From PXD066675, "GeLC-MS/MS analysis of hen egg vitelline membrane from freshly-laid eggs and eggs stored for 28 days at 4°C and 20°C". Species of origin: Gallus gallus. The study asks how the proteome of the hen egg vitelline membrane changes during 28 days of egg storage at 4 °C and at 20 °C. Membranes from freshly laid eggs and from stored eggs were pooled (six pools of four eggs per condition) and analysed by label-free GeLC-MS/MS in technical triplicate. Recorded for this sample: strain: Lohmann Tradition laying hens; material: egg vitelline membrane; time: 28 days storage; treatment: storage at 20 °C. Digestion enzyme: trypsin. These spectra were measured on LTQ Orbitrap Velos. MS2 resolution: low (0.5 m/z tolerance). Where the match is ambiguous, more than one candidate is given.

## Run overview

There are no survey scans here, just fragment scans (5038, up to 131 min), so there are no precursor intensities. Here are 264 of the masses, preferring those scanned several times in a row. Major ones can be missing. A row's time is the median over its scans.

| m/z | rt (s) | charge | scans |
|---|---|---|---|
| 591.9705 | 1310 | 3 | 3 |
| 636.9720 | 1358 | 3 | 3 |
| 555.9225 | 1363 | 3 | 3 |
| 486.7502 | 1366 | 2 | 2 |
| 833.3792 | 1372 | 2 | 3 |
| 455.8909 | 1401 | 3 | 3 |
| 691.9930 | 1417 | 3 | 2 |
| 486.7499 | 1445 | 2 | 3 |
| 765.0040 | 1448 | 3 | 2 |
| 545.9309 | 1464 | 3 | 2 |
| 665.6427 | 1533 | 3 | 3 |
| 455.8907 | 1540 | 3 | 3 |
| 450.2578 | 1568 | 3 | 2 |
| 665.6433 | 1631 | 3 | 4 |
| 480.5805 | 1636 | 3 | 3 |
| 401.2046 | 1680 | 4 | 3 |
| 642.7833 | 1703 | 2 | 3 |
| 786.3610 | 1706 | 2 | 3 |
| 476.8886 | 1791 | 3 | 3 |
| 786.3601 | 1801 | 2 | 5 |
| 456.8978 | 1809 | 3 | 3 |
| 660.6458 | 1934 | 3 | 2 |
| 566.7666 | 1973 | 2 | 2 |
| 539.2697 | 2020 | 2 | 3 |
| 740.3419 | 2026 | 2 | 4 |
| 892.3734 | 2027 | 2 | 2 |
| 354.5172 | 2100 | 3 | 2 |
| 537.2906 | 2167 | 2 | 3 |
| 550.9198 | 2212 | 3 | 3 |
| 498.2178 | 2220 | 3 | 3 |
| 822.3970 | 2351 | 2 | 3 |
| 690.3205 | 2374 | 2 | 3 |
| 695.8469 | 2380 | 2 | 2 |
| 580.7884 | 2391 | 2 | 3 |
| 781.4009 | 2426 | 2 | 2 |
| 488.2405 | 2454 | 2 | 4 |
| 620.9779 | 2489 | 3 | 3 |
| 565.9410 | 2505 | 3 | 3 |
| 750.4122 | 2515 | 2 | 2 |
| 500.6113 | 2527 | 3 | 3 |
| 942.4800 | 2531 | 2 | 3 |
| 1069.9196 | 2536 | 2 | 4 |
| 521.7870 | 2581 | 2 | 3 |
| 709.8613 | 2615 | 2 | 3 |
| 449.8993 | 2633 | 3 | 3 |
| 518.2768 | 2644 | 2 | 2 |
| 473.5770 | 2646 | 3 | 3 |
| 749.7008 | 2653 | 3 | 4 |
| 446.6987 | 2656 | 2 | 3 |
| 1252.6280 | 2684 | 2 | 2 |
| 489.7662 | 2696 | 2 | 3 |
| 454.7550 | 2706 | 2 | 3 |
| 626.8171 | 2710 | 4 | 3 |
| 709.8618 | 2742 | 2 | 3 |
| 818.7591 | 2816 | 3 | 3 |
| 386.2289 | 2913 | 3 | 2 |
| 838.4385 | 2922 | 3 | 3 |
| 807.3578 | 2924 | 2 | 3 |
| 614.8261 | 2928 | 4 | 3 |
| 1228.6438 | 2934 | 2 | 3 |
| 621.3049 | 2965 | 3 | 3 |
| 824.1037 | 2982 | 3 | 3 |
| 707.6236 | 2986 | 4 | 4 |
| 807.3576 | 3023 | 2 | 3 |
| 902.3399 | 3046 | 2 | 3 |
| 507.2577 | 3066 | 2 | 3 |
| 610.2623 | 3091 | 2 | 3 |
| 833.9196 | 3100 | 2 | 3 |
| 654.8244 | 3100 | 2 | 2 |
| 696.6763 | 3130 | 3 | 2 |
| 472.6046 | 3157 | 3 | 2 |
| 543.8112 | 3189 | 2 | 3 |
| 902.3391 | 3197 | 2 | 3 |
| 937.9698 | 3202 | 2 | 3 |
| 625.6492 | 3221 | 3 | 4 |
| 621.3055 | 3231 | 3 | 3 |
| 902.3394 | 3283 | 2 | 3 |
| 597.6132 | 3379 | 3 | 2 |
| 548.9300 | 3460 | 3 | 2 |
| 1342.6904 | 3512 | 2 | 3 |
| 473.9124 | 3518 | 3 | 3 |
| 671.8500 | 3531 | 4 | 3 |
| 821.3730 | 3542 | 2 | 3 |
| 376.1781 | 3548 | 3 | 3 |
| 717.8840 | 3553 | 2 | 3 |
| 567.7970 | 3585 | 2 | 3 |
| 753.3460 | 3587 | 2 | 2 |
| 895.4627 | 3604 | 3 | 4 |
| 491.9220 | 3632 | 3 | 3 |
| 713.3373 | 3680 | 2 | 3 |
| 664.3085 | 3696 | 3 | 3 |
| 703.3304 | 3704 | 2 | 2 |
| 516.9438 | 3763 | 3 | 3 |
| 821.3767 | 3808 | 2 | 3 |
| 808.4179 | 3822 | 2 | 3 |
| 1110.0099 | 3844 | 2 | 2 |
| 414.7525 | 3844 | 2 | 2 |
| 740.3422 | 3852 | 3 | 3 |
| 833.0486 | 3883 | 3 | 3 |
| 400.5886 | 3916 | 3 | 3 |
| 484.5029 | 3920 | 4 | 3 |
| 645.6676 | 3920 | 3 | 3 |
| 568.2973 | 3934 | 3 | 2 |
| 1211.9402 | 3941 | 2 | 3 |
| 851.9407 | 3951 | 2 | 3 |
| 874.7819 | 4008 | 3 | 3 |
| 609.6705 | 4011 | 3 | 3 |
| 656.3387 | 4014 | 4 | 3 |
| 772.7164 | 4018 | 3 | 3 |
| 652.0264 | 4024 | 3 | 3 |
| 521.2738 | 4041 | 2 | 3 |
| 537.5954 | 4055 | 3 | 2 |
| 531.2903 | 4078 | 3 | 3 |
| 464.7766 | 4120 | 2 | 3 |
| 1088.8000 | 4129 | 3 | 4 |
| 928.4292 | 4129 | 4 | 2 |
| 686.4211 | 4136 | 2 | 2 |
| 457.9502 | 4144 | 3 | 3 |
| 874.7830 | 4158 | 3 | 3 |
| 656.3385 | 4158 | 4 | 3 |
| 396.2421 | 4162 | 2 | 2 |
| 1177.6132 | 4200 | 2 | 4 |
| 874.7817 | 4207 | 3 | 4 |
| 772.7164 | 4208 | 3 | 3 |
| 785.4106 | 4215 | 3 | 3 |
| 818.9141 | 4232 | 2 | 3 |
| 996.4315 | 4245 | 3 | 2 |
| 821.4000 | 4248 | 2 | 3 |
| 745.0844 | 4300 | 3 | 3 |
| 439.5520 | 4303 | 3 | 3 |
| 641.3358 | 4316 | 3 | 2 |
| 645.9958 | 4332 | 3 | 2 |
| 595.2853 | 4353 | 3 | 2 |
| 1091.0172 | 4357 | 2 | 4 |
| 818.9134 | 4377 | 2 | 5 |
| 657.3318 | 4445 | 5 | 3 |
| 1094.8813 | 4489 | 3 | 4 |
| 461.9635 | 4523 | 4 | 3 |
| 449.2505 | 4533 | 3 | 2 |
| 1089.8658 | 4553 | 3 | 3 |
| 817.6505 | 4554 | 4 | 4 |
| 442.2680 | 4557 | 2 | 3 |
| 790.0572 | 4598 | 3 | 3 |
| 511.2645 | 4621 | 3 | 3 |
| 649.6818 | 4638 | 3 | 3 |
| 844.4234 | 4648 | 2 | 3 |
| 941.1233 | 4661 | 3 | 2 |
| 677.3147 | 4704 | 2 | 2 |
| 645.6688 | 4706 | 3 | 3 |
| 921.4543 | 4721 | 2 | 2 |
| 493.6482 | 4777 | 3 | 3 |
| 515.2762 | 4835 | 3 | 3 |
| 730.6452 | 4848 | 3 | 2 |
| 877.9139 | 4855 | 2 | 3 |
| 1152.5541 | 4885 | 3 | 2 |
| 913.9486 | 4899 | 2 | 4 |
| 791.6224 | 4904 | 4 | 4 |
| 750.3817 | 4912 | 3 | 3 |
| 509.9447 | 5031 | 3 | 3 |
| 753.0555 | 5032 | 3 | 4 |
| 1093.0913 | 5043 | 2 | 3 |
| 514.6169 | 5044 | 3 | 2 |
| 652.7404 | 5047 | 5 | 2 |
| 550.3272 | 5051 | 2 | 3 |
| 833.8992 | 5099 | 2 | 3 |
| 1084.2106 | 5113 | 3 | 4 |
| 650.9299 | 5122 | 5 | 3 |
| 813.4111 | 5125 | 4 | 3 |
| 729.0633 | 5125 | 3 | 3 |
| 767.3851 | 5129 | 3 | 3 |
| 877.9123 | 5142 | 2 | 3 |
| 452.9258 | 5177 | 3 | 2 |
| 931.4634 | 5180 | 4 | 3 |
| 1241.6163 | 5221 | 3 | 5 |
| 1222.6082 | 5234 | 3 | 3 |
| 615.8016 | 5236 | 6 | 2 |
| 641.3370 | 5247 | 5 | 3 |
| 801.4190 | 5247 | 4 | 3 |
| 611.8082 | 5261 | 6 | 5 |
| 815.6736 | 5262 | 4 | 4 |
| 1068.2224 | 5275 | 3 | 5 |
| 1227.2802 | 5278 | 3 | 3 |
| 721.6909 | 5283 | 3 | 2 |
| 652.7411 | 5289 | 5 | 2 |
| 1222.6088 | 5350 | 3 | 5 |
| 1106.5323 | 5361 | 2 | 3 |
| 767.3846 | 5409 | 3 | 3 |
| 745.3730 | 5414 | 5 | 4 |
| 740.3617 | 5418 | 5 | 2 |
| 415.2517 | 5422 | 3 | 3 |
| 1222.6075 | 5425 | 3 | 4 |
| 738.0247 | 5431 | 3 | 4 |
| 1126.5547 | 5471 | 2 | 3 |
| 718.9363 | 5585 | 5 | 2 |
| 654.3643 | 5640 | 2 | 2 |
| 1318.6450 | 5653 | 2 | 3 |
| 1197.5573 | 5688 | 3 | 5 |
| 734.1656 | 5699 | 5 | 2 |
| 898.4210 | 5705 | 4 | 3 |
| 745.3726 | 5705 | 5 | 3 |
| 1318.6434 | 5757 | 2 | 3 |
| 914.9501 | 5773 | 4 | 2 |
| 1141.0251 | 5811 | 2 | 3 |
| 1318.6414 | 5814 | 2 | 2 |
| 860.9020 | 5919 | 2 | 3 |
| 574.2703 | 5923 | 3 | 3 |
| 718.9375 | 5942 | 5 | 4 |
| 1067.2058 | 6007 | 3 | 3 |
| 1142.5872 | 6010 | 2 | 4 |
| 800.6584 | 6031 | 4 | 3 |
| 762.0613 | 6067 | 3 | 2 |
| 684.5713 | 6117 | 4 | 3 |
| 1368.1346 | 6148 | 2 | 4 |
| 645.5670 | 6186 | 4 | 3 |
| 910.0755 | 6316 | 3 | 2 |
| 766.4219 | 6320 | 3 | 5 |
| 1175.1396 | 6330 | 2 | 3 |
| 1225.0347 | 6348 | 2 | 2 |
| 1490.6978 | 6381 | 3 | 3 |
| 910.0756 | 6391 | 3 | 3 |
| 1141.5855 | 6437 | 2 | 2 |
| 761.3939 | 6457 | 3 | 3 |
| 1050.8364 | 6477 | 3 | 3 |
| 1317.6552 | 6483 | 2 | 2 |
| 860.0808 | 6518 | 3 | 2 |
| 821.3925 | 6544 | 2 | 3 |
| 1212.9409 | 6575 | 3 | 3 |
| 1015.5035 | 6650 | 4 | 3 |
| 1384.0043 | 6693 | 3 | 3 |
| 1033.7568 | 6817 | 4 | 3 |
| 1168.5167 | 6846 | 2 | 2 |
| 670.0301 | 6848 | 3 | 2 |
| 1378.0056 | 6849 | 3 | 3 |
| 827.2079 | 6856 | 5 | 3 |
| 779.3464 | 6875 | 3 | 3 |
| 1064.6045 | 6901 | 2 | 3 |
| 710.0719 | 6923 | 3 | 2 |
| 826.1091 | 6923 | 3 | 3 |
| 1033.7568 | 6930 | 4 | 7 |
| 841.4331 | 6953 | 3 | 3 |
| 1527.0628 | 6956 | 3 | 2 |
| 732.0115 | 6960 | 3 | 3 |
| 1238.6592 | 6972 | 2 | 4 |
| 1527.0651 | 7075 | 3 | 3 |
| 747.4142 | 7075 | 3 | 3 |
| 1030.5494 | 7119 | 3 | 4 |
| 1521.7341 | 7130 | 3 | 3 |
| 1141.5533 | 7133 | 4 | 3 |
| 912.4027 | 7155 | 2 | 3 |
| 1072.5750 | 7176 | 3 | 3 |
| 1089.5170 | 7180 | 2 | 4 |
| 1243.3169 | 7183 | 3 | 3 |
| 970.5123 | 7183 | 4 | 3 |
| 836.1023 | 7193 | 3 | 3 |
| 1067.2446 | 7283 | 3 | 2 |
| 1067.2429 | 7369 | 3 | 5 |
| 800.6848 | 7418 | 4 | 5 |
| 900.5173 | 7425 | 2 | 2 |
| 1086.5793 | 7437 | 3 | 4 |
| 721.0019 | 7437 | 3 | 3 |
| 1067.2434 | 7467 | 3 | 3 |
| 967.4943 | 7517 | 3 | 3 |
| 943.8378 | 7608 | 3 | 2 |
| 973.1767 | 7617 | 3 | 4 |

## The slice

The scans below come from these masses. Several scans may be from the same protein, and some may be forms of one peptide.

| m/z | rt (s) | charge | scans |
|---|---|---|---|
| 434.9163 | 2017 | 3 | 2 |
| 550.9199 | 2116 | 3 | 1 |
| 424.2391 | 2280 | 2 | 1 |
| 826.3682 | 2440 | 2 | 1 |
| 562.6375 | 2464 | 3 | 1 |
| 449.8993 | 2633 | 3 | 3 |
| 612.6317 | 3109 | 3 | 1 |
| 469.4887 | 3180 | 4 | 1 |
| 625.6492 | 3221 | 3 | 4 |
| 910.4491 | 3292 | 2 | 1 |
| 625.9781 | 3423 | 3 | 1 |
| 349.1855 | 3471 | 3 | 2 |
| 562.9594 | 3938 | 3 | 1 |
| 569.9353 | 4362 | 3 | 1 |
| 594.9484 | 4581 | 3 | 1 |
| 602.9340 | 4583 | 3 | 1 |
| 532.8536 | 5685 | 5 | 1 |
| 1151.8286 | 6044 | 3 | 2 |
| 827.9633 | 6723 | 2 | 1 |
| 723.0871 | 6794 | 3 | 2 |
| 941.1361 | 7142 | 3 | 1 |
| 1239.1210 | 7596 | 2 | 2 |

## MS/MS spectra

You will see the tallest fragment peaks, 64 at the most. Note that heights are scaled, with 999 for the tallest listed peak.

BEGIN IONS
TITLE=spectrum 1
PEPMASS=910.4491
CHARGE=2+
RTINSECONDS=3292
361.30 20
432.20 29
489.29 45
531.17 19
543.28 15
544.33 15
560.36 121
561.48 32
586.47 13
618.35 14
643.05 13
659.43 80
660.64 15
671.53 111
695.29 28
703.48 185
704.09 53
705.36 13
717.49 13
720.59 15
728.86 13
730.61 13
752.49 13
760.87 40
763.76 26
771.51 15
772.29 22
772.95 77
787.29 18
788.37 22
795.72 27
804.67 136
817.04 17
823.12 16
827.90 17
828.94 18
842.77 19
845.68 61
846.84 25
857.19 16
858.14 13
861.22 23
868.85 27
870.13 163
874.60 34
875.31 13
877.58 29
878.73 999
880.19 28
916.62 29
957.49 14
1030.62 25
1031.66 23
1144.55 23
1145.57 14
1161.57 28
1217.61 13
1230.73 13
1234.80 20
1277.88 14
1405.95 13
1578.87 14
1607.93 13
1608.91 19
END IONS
Rank 1: no confident match

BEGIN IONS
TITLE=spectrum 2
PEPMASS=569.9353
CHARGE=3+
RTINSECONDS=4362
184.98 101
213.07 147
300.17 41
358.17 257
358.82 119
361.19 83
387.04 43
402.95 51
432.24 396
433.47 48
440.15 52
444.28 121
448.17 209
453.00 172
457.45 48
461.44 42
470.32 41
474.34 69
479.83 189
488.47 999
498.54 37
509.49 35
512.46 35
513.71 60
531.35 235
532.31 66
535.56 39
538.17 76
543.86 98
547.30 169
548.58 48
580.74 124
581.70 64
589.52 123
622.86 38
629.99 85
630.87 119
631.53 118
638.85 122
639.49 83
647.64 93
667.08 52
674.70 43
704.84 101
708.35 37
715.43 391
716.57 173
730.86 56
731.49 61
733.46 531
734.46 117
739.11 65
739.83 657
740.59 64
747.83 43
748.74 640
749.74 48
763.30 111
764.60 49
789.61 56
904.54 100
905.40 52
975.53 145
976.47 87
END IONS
Rank 1: IVSDGNGM[+15.9949]NAW[+15.9949]VAWR
Chance of being right: 0.75
Fragment annotation: [(488.47, "b10^2"), (748.74, "y13^2"), (733.46, "y5"), (432.24, "y3"), (715.43, "y5-H2O"), (531.35, "y4"), (716.57, "y5-H2O isotope"), (453.00, "b9^2"), (213.07, "b2"), (975.53, "b10"), (589.52, "b11^2"), (734.46, "y5 isotope"), (704.84, "y12^2"), (904.54, "b9"), (647.64, "y11^2"), (976.47, "b10 isotope"), (629.99, "b12-H2O^2"), (361.19, "y2"), (532.31, "y4 isotope"), (905.40, "b9 isotope"), (300.17, "b3")]

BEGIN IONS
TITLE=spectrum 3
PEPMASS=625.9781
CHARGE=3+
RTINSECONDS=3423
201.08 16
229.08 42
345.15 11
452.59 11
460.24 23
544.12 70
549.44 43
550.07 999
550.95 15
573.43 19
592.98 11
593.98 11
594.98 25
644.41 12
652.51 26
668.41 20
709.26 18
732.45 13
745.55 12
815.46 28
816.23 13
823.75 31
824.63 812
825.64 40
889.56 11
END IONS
Rank 1: VEPSQFGRDDTALN[+0.9840]GIR
Chance of being right: 0.80
Fragment annotation: [(550.07, "y15^3"), (824.63, "y15^2"), (229.08, "b2"), (815.46, "y15-H2O^2"), (652.51, "b12^2"), (594.98, "y11^2"), (460.24, "y4"), (668.41, "y12^2")]

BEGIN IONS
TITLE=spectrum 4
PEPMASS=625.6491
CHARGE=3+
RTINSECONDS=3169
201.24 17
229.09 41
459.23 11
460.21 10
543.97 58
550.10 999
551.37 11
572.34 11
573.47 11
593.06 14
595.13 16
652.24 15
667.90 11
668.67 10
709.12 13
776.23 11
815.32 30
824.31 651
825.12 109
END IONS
Rank 1: VEPSQFGRDDTALNGIR
Chance of being right: 0.90
Fragment annotation: [(550.10, "y15^3"), (824.31, "y15^2"), (229.09, "b2")]

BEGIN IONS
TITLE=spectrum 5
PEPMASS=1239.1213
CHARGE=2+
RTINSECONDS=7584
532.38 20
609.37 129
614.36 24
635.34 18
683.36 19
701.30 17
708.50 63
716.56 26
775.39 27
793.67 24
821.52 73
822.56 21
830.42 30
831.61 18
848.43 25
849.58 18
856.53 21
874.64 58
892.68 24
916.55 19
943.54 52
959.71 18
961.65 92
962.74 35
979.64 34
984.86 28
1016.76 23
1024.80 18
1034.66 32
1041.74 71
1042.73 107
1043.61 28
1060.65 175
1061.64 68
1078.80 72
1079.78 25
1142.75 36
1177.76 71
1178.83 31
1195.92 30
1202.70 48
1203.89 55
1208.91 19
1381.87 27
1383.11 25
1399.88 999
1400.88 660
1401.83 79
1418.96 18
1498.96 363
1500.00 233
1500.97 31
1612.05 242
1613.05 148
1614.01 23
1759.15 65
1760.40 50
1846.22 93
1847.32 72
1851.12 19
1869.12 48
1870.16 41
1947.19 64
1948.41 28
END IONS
Rank 1: WGTWTSFLVC[+57.0215]PTGYLVSFSLR
Chance of being right: 0.98
Fragment annotation: [(1399.88, "y12"), (1400.88, "y12 isotope"), (1498.96, "y13"), (1612.05, "y14"), (1500.00, "y13 isotope"), (1060.65, "b9-H2O"), (1613.05, "y14 isotope"), (609.37, "y5"), (1846.22, "y16"), (961.65, "b8-H2O"), (821.52, "y7"), (1847.32, "y16 isotope"), (1078.80, "b9"), (1041.74, "y9"), (1759.15, "y15"), (1947.19, "y17"), (708.50, "y6"), (1869.12, "b16"), (1870.16, "b16 isotope"), (1142.75, "y10"), (962.74, "b8-H2O isotope"), (979.64, "b8"), (984.86, "y8"), (1381.87, "y12-H2O"), (1079.78, "b9 isotope"), (848.43, "b7-H2O"), (614.36, "b5-H2O"), (822.56, "y7 isotope"), (1851.12, "b16-H2O")]

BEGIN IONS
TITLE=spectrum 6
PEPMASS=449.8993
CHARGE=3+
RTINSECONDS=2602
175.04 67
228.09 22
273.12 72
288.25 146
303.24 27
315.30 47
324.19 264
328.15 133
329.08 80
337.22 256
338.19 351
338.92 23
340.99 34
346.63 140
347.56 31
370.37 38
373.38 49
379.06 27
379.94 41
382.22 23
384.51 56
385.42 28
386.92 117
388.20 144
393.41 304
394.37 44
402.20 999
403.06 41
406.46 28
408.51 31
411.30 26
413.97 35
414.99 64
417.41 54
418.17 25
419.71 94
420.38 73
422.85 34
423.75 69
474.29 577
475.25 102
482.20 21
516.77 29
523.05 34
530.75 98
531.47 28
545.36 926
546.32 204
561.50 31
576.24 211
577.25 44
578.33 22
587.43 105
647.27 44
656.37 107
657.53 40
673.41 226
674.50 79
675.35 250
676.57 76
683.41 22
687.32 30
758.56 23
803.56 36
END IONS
Rank 1: no peptide assigned

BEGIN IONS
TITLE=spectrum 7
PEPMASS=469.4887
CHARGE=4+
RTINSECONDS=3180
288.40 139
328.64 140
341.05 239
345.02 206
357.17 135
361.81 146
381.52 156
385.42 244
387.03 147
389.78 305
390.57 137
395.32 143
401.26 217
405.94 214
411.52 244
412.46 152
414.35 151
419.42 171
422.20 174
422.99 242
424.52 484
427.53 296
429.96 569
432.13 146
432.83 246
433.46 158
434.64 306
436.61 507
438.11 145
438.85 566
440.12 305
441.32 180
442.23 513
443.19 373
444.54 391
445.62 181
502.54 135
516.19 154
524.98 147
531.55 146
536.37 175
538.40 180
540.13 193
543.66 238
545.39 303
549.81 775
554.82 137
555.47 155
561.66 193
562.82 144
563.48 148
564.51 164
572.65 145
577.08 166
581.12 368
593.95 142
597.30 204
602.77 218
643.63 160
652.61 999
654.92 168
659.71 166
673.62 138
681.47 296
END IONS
Rank 1: VEPSQFGRDDTALNGIR
Chance of being right: 0.80
Fragment annotation: [(652.61, "b12^2"), (549.81, "y15^3")]

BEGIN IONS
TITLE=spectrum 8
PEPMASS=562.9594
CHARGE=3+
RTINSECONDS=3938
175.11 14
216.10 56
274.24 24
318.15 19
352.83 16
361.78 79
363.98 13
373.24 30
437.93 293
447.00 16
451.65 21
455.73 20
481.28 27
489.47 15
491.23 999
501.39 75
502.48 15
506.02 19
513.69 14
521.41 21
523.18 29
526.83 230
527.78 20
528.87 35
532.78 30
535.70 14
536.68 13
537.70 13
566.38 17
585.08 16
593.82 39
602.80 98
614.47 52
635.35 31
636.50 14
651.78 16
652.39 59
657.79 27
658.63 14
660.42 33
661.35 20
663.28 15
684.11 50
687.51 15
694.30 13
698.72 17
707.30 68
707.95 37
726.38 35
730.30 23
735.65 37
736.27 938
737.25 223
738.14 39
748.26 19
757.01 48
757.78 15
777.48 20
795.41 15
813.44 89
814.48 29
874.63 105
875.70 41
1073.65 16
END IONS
Rank 1: HVTIDC[+57.0215]SPYLQVVR
Chance of being right: 0.99
Fragment annotation: [(437.93, "y7^2"), (874.63, "y7"), (813.44, "b7"), (501.39, "y4"), (614.47, "y5"), (757.01, "b13^2"), (875.70, "y7 isotope"), (593.82, "b10^2"), (726.38, "b6"), (373.24, "y3"), (814.48, "b7 isotope"), (657.79, "b11^2"), (481.28, "y8^2"), (274.24, "y2"), (777.48, "y6"), (502.48, "y4 isotope")]

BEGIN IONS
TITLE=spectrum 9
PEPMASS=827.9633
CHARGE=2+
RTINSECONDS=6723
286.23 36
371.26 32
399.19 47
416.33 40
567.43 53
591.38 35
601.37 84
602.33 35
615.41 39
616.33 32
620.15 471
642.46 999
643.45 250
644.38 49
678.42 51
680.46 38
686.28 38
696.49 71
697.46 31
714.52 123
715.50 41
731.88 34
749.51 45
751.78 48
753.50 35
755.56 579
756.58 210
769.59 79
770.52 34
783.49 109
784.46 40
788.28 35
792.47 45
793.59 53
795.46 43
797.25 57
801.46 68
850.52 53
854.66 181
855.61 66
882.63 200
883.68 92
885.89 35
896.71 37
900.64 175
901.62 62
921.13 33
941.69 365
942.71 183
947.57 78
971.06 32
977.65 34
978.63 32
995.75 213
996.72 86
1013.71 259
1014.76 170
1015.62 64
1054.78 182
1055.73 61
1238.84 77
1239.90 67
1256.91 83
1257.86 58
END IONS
Rank 1: VADLW[+15.9949]LSVIPEAGLR
Chance of being right: 0.90
Fragment annotation: [(642.46, "y6"), (755.56, "y7"), (620.15, "y11-H2O^2"), (941.69, "y9"), (1013.71, "b9"), (643.45, "y6 isotope"), (995.75, "b9-H2O"), (756.58, "y7 isotope"), (882.63, "b8-H2O"), (942.71, "y9 isotope"), (1054.78, "y10"), (854.66, "y8"), (900.64, "b8"), (1014.76, "b9 isotope"), (714.52, "b6"), (783.49, "b7-H2O"), (883.68, "b8-H2O isotope"), (996.72, "b9-H2O isotope"), (601.37, "b5"), (1256.91, "y11"), (1238.84, "y11-H2O"), (696.49, "b6-H2O"), (801.46, "b7"), (855.61, "y8 isotope"), (901.62, "b8 isotope"), (1055.73, "y10 isotope"), (1257.86, "y11 isotope"), (715.50, "b6 isotope"), (784.46, "b7-H2O isotope"), (416.33, "y4"), (286.23, "b3"), (602.33, "b5 isotope"), (371.26, "a4")]

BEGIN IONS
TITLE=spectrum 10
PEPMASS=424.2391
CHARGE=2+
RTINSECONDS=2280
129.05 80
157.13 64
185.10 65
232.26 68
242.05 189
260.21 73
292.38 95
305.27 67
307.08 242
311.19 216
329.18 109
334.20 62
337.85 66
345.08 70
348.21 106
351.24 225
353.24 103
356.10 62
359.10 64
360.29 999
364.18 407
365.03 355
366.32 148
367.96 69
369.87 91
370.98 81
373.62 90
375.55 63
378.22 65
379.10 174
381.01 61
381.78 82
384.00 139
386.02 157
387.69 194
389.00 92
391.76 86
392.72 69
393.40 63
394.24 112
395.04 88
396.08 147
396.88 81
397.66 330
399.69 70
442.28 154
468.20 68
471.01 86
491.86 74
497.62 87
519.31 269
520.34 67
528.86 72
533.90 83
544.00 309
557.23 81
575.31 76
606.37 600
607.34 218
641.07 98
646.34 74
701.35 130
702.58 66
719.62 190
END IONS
Rank 1: GALSLVC[+57.0215]K
Chance of being right: 0.99
Fragment annotation: [(360.29, "y6^2"), (606.37, "y5"), (519.31, "y4"), (307.08, "y2"), (607.34, "y5 isotope"), (311.19, "b4-H2O"), (242.05, "b3"), (442.28, "b5"), (701.35, "b7"), (329.18, "b4"), (129.05, "b2"), (260.21, "y4^2"), (520.34, "y4 isotope")]

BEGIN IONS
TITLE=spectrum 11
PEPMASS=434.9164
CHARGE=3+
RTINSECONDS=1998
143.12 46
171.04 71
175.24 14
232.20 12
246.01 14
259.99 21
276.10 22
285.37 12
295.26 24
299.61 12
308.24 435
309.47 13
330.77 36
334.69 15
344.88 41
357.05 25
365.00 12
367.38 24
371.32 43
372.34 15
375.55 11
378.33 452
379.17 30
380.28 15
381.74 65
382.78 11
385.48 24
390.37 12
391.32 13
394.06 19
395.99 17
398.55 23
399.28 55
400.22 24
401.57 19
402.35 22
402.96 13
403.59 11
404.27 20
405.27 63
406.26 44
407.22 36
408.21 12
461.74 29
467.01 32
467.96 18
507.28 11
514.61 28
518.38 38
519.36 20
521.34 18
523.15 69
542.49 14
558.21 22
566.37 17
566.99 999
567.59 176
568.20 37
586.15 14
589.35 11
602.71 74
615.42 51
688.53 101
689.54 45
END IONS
Rank 1: VAPLHAVPM[+15.9949]PVR
Chance of being right: 0.99
Fragment annotation: [(566.99, "y10^2"), (378.33, "y10^3"), (308.24, "y5^2 or y8^3"), (688.53, "b7"), (615.42, "y5"), (689.54, "b7 isotope"), (371.32, "y3"), (344.88, "b7^2"), (467.01, "b9^2"), (295.26, "b6^2"), (372.34, "y3 isotope")]

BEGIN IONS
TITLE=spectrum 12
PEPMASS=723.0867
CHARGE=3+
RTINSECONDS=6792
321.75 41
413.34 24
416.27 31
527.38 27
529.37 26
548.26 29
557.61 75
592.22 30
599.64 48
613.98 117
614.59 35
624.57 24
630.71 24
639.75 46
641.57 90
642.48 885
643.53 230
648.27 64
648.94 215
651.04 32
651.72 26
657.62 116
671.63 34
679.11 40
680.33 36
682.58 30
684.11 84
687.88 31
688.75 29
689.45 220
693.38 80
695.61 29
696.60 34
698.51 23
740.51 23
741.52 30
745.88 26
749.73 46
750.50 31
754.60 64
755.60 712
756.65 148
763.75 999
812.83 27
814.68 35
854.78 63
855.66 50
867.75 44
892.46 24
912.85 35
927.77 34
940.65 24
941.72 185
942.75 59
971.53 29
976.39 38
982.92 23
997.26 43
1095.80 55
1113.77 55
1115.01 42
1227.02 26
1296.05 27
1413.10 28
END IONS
Against scan 9, the neutral mass is about 512.33 Da heavier. Recurring here: scan 9's y6, y7, y8 and y9. Shifted by that mass: scan 9's b5 to 1113.77 (b10 here), b8 to 1413.10 (b13 here).
Rank 1: ITSVKVADLWLSVIPEAGLR
Chance of being right: 0.99
Fragment annotation: [(763.75, "b14^2"), (642.48, "y6"), (755.60, "y7"), (643.53, "y6 isotope"), (941.72, "y9"), (756.65, "y7 isotope"), (613.98, "b11^2"), (657.62, "b12^2"), (557.61, "b10^2"), (854.78, "y8"), (942.75, "y9 isotope"), (1095.80, "b10-H2O"), (1113.77, "b10"), (997.26, "b19^2"), (814.68, "b8"), (927.77, "b9"), (682.58, "b7-NH3"), (1413.10, "b13"), (527.38, "y5-H2O"), (529.37, "b5"), (940.65, "b18^2"), (624.57, "y6-H2O")]

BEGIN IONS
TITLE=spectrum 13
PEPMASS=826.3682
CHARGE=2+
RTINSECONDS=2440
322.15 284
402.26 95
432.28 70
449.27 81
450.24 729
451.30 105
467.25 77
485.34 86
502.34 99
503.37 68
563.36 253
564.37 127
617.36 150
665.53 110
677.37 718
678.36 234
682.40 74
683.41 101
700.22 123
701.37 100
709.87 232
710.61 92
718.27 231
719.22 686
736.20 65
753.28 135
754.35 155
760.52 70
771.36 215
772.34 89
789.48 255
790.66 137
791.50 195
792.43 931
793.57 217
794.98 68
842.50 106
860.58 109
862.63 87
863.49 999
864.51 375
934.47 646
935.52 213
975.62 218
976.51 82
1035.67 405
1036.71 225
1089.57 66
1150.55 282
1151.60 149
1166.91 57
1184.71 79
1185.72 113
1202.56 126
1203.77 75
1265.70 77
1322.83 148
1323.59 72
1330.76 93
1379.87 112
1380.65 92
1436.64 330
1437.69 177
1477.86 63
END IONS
Rank 1: SQGGGDDTAAN[+0.9840]NIQFR
Chance of being right: 0.85
Alternatives: SQGGGDDTAANN[+0.9840]IQFR (confidence 0.15)
Same sequence; the site is what is uncertain.
Fragment annotation (best match): [(863.49, "y7"), (792.43, "y6"), (450.24, "y3"), (677.37, "y5"), (719.22, "y14^2"), (934.47, "y8"), (1035.67, "y9"), (864.51, "y7 isotope"), (1436.64, "y14"), (322.15, "y2"), (1150.55, "y10"), (563.36, "y4"), (678.36, "y5 isotope"), (709.87, "y14-H2O^2"), (718.27, "b8"), (1036.71, "y9 isotope"), (793.57, "y6 isotope"), (771.36, "b9-H2O"), (935.52, "y8 isotope"), (1437.69, "y14 isotope"), (617.36, "b7"), (1151.60, "y10 isotope"), (564.37, "y4 isotope"), (1202.56, "b13"), (700.22, "b8-H2O"), (451.30, "y3 isotope"), (502.34, "b6"), (772.34, "b9-H2O isotope"), (1265.70, "y11"), (432.28, "y3-H2O"), (1089.57, "b12")]

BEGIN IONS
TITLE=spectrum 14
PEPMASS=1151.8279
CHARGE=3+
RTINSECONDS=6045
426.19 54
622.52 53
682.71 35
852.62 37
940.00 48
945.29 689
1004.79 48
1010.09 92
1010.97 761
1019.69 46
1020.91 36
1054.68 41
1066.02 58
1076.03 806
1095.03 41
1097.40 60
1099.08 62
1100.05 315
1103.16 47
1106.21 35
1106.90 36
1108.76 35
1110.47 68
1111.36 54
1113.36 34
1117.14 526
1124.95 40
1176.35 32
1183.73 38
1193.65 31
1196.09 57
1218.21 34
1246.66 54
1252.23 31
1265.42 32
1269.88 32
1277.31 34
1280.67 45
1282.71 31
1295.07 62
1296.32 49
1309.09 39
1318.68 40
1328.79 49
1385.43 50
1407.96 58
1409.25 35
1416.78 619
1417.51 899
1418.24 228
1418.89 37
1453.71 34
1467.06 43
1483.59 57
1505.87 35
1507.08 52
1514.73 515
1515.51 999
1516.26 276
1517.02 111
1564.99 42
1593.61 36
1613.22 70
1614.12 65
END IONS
Rank 1: SAAPVPVPFC[+57.0215]EGTC[+57.0215]STYSVYSFENNEM[+15.9949]EHK
Chance of being right: 0.15
Alternatives: SAAPVPVP[+15.9949]FC[+57.0215]EGTC[+57.0215]STYSVYSFENNEMEHK (confidence 0.10); SAAPVPVPFC[+57.0215]EGTC[+57.0215]STYSVYSFENNEMEH[+15.9949]K (confidence 0.10)
Same sequence; the site is what is uncertain.
Fragment annotation (best match): [(1416.78, "y23^2"), (1514.73, "y25^2"), (1010.09, "y25^3"), (426.19, "b5"), (622.52, "b7"), (1280.67, "y10"), (1193.65, "y9")]

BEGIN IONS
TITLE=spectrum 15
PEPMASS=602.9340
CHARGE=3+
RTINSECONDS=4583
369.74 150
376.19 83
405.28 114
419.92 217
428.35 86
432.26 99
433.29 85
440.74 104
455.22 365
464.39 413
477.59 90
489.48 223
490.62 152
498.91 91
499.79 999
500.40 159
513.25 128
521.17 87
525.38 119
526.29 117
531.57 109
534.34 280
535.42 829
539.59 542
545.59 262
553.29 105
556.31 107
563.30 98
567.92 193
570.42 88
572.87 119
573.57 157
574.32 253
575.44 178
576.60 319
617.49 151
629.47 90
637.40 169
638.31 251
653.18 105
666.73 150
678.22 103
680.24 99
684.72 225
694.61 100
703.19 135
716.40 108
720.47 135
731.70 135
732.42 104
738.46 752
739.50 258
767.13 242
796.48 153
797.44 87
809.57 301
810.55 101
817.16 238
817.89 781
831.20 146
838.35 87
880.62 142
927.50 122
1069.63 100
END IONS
Rank 1: TATGAVEDSAAAFGNSWK with an aluminium ion in place of three protons (+23.958 Da); the site is not settled
Chance of being right: 0.40
Fragment annotation: [(499.79, "b11^2"), (535.42, "b12^2"), (817.89, "y16^2"), (738.46, "y6"), (464.39, "b10^2"), (455.22, "b10-H2O^2"), (809.57, "y7"), (534.34, "y4"), (739.50, "y6 isotope"), (637.40, "b14^2"), (831.20, "b17^2"), (880.62, "y8"), (927.50, "b10"), (810.55, "y7 isotope"), (1069.63, "b12"), (694.61, "b15^2 or y13-H2O^2")]

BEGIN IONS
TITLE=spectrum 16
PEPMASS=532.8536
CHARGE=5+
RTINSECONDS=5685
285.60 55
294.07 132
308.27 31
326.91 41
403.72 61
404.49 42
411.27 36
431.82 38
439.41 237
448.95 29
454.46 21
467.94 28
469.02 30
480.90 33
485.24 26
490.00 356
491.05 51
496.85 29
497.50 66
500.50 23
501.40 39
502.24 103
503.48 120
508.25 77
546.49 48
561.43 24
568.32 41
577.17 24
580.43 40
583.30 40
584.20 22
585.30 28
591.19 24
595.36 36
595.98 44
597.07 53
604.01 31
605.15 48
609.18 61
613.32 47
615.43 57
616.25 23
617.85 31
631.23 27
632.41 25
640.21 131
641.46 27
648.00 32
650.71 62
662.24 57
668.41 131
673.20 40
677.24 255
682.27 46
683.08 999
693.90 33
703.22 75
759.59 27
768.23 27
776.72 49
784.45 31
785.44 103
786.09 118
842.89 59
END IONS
Rank 1: NLC[+57.0215]NIPC[+57.0215]SALLSSDITASVNC[+57.0215]AKK + an aluminium ion in place of three protons (+23.958 Da) (site open)
Chance of being right: 0.90
Fragment annotation: [(683.08, "y19^3"), (490.00, "y9^2"), (439.41, "y8^2"), (502.24, "b4"), (785.44, "b14^2"), (615.43, "b5"), (616.25, "b5 isotope")]

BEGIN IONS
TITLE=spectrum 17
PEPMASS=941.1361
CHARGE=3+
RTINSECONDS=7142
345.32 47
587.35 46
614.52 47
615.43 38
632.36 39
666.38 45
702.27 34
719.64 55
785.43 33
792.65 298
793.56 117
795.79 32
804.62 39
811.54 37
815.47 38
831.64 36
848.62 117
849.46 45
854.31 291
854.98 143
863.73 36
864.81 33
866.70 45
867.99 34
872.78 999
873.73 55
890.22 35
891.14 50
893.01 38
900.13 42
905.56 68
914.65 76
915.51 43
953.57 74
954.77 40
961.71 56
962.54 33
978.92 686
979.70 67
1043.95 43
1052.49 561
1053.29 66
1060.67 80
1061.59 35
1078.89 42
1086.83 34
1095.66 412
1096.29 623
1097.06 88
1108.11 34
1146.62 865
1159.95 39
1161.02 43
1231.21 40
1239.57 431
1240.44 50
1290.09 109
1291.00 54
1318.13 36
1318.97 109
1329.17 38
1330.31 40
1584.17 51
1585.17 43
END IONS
Rank 1: WGTWTSFLVC[+57.0215]PTGYLVSFSLRSEK
Chance of being right: 0.99
Fragment annotation: [(872.78, "y15^2"), (978.92, "y17^2 or b17^2"), (1052.49, "y18^2 or b18^2"), (1239.57, "y21^2"), (1095.66, "b19^2 or y19^2"), (792.65, "y14^2"), (854.31, "y22-H2O^3"), (848.62, "y7-H2O or b7-H2O"), (1290.09, "y22^2"), (1060.67, "b9-H2O"), (953.57, "y8"), (961.71, "b8-H2O"), (1584.17, "y14"), (1585.17, "y14 isotope"), (1078.89, "b9"), (1061.59, "b9-H2O isotope"), (962.54, "b8-H2O isotope")]

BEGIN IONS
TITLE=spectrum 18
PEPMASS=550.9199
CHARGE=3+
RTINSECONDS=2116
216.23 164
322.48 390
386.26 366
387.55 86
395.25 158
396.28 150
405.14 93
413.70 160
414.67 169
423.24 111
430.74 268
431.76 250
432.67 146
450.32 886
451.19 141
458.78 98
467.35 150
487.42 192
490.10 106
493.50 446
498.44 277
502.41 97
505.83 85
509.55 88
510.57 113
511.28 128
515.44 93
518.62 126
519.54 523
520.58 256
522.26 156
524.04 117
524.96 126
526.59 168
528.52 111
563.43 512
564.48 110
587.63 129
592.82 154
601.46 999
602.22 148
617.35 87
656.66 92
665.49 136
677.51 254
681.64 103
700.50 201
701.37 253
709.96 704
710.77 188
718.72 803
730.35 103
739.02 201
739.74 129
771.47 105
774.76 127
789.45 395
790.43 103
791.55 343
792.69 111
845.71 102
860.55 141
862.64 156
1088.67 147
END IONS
Relative to scan 13, the neutral mass is about 0.98 Da lighter. Shared peaks include that scan's b6, b7, y2, y3, y4, y5 and y14^2.
Rank 1: SQGGGDDTAANNIQFR
Chance of being right: 0.99
Fragment annotation: [(601.46, "b13^2"), (450.32, "y3"), (718.72, "y14^2"), (563.43, "y4"), (789.45, "b9"), (322.48, "y2"), (386.26, "b9-H2O^2"), (791.55, "y6"), (430.74, "b10^2"), (677.51, "y5"), (739.02, "b15^2"), (216.23, "b2"), (395.25, "b9^2"), (862.64, "y7"), (467.35, "y8^2"), (1088.67, "b12"), (451.19, "y3 isotope"), (860.55, "b10"), (665.49, "b14^2"), (792.69, "y6 isotope"), (564.48, "y4 isotope"), (790.43, "b9 isotope"), (502.41, "b6"), (617.35, "b7")]

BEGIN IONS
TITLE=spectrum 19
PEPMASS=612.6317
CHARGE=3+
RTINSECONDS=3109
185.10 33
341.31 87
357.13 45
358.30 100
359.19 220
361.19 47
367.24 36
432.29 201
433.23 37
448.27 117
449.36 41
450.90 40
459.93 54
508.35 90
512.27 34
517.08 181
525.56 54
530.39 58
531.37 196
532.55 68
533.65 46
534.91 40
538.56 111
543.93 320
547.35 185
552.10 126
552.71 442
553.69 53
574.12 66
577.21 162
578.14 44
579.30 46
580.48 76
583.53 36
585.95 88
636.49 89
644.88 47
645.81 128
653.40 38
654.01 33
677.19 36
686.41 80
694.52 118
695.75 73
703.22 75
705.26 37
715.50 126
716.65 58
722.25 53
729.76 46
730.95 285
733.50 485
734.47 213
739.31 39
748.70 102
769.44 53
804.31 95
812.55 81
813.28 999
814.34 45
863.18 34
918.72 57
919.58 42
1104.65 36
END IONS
Rank 1: KIVSDGNGM[+15.9949]NAW[+15.9949]VAWR
Chance of being right: 0.75
Alternatives: KIVSDGNGM[+15.9949]NAWVAW[+15.9949]R (confidence 0.10)
Same sequence; the site is what is uncertain.
Fragment annotation (best match): [(733.50, "y5"), (552.71, "b11^2"), (734.47, "y5 isotope"), (432.29, "y3"), (531.37, "y4"), (517.08, "b10^2"), (715.50, "y5-H2O"), (748.70, "y13^2"), (804.31, "y6"), (341.31, "b3"), (686.41, "a7"), (532.55, "y4 isotope"), (716.65, "y5-H2O isotope"), (361.19, "y2"), (653.40, "b12^2"), (433.23, "y3 isotope"), (367.24, "y5^2")]

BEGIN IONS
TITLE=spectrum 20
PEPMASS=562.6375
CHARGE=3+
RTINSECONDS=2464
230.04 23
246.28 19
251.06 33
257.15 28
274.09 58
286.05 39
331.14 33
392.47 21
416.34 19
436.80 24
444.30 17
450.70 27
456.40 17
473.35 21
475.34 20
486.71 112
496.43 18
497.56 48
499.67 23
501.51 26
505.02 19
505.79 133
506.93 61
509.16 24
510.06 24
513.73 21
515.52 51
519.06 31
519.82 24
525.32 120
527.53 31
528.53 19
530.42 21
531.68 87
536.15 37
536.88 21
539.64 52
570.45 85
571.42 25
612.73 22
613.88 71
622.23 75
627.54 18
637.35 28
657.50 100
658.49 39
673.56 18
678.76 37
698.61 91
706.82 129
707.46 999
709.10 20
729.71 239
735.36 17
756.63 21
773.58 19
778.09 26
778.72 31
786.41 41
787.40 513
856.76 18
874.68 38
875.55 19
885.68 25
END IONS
Rank 1: IC[+57.0215]GLQTKVESPQGLR
Chance of being right: 0.99
Fragment annotation: [(787.40, "y14^2"), (706.82, "y13^2"), (525.32, "y14^3"), (657.50, "y6"), (570.45, "y5"), (274.09, "b2"), (786.41, "y7"), (658.49, "y6 isotope"), (331.14, "b3"), (571.42, "y5 isotope"), (473.35, "y4")]

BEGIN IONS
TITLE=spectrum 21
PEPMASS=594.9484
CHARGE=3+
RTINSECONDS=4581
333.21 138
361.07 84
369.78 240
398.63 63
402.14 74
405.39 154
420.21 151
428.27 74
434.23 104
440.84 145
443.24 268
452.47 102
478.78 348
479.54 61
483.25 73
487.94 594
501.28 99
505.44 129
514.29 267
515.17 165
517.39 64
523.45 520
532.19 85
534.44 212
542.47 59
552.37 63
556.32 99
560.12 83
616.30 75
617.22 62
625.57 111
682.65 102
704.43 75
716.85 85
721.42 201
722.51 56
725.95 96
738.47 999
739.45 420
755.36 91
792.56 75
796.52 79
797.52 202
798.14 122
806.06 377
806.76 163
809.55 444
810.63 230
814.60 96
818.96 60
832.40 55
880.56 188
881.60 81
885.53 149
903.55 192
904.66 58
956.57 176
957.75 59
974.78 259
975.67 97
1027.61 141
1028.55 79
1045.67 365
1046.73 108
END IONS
Rank 1: TATGAVEDSAAAFGNSWK
Chance of being right: 0.99
Fragment annotation: [(738.47, "y6"), (487.94, "b11^2"), (523.45, "b12^2"), (809.55, "y7"), (739.45, "y6 isotope"), (806.06, "y16^2"), (1045.67, "b12"), (478.78, "b11-H2O^2"), (369.78, "y6^2"), (810.63, "y7 isotope"), (534.44, "y4"), (721.42, "y6-NH3"), (903.55, "b10"), (880.56, "y8"), (956.57, "b11-H2O"), (405.39, "y7^2"), (420.21, "y3"), (885.53, "b10-H2O"), (440.84, "y8^2"), (1027.61, "b12-H2O"), (333.21, "y2"), (625.57, "b14^2"), (1046.73, "b12 isotope"), (452.47, "b10^2"), (682.65, "b15^2 or y13-H2O^2"), (725.95, "b16^2"), (755.36, "y15^2"), (881.60, "y8 isotope"), (1028.55, "b12-H2O isotope"), (792.56, "y7-NH3"), (517.39, "y4-NH3"), (818.96, "b17^2"), (957.75, "b11-H2O isotope"), (904.66, "b10 isotope"), (722.51, "y6-NH3 isotope")]

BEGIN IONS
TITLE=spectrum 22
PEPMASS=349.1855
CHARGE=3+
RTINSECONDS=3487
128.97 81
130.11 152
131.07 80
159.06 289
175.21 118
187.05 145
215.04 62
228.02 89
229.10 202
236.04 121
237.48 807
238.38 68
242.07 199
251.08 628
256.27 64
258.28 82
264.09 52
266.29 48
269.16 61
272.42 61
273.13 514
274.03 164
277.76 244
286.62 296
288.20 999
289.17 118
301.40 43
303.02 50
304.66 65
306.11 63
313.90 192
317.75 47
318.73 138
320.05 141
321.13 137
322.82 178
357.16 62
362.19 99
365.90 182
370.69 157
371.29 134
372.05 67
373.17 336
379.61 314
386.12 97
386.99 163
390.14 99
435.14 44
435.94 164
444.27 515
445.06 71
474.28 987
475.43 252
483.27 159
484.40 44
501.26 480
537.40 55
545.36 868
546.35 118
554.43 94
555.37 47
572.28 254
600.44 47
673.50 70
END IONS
Rank 1: GTDVQAWIR
Chance of being right: 0.99
Fragment annotation: [(288.20, "y2"), (474.28, "y3"), (545.36, "y4"), (251.08, "b5^2"), (444.27, "y7^2"), (273.13, "y4^2"), (501.26, "b5"), (373.17, "b4"), (379.61, "b7^2"), (286.62, "b6^2"), (572.28, "b6"), (475.43, "y3 isotope"), (277.76, "b6-H2O^2"), (242.07, "b5-H2O^2"), (386.99, "y6^2"), (483.27, "b5-H2O"), (370.69, "b7-H2O^2"), (187.05, "b4^2"), (546.35, "y4 isotope"), (175.21, "y1"), (673.50, "y5"), (484.40, "b5-H2O isotope")]

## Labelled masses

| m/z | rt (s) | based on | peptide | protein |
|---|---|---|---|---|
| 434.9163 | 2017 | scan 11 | VAPLHAVPM[+15.9949]PVR | a variant or close relative of OvoglobulinG2 type AA (I0J172) |
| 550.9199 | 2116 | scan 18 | SQGGGDDTAANNIQFR | VMO1 |
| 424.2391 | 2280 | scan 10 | GALSLVC[+57.0215]K | Ig-like domain-containing protein (A0A8V0XLK0) |
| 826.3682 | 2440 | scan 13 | SQGGGDDTAAN[+0.9840]NIQFR (site uncertain) | VMO1 |
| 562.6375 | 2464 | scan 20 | IC[+57.0215]GLQTKVESPQGLR | VMO1 |
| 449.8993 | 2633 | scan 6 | not assigned | - |
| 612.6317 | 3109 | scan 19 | KIVSDGNGM[+15.9949]NAW[+15.9949]VAWR (site uncertain) | LYZ |
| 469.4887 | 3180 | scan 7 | VEPSQFGRDDTALNGIR (uncertain) | VMO1, if the peptide is right |
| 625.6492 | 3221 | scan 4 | VEPSQFGRDDTALNGIR | VMO1 |
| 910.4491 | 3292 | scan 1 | not assigned | - |
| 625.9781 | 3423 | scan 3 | VEPSQFGRDDTALN[+0.9840]GIR (uncertain) | VMO1, if the peptide is right |
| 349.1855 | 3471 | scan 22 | GTDVQAWIR | LYZ |
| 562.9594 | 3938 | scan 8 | HVTIDC[+57.0215]SPYLQVVR | SPINK5 |
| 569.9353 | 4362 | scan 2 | IVSDGNGM[+15.9949]NAW[+15.9949]VAWR (uncertain) | LYZ, if the peptide is right |
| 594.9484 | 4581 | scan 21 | TATGAVEDSAAAFGNSWK | MUC5B |
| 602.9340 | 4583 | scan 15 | TATGAVEDSAAAFGNSWK, carrying an aluminium ion in place of three protons (+23.958 Da) at an undetermined site (only a guess) | MUC5B, if the peptide is right |
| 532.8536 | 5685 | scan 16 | NLC[+57.0215]NIPC[+57.0215]SALLSSDITASVNC[+57.0215]AKK + an aluminium ion in place of three protons (+23.958 Da) (site open) | LYZ |
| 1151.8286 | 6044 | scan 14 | SAAPVPVPFC[+57.0215]EGTC[+57.0215]STYSVYSFENNEM[+15.9949]EHK (only a guess) | MUC5B, if the peptide is right |
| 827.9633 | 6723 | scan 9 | VADLW[+15.9949]LSVIPEAGLR | OvoglobulinG2 type AA (I0J172) |
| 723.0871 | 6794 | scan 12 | ITSVKVADLWLSVIPEAGLR | OvoglobulinG2 type AA (I0J172) |
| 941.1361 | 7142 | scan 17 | WGTWTSFLVC[+57.0215]PTGYLVSFSLRSEK | VMO1 |
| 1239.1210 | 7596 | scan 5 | WGTWTSFLVC[+57.0215]PTGYLVSFSLR | VMO1 |

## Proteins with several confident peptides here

- Scans 4, 5, 13, 17, 18 and 20: 5 peptides of Vitelline membrane outer layer protein 1 (VMO1, P41366). These scans cover residues 58-74, 90-129 and 155-169 of its 183 residues. Scans 3 and 7 may belong here too.
- Scans 9, 11 and 12: 3 peptides of OvoglobulinG2 type AA (G2, I0J172) or of its close relatives.
- Scans 16, 19 and 22: 3 peptides of Lysozyme C (LYZ, P00698). These scans cover residues 92-130 and 135-143 of its 147 residues. Scan 2 may belong here too.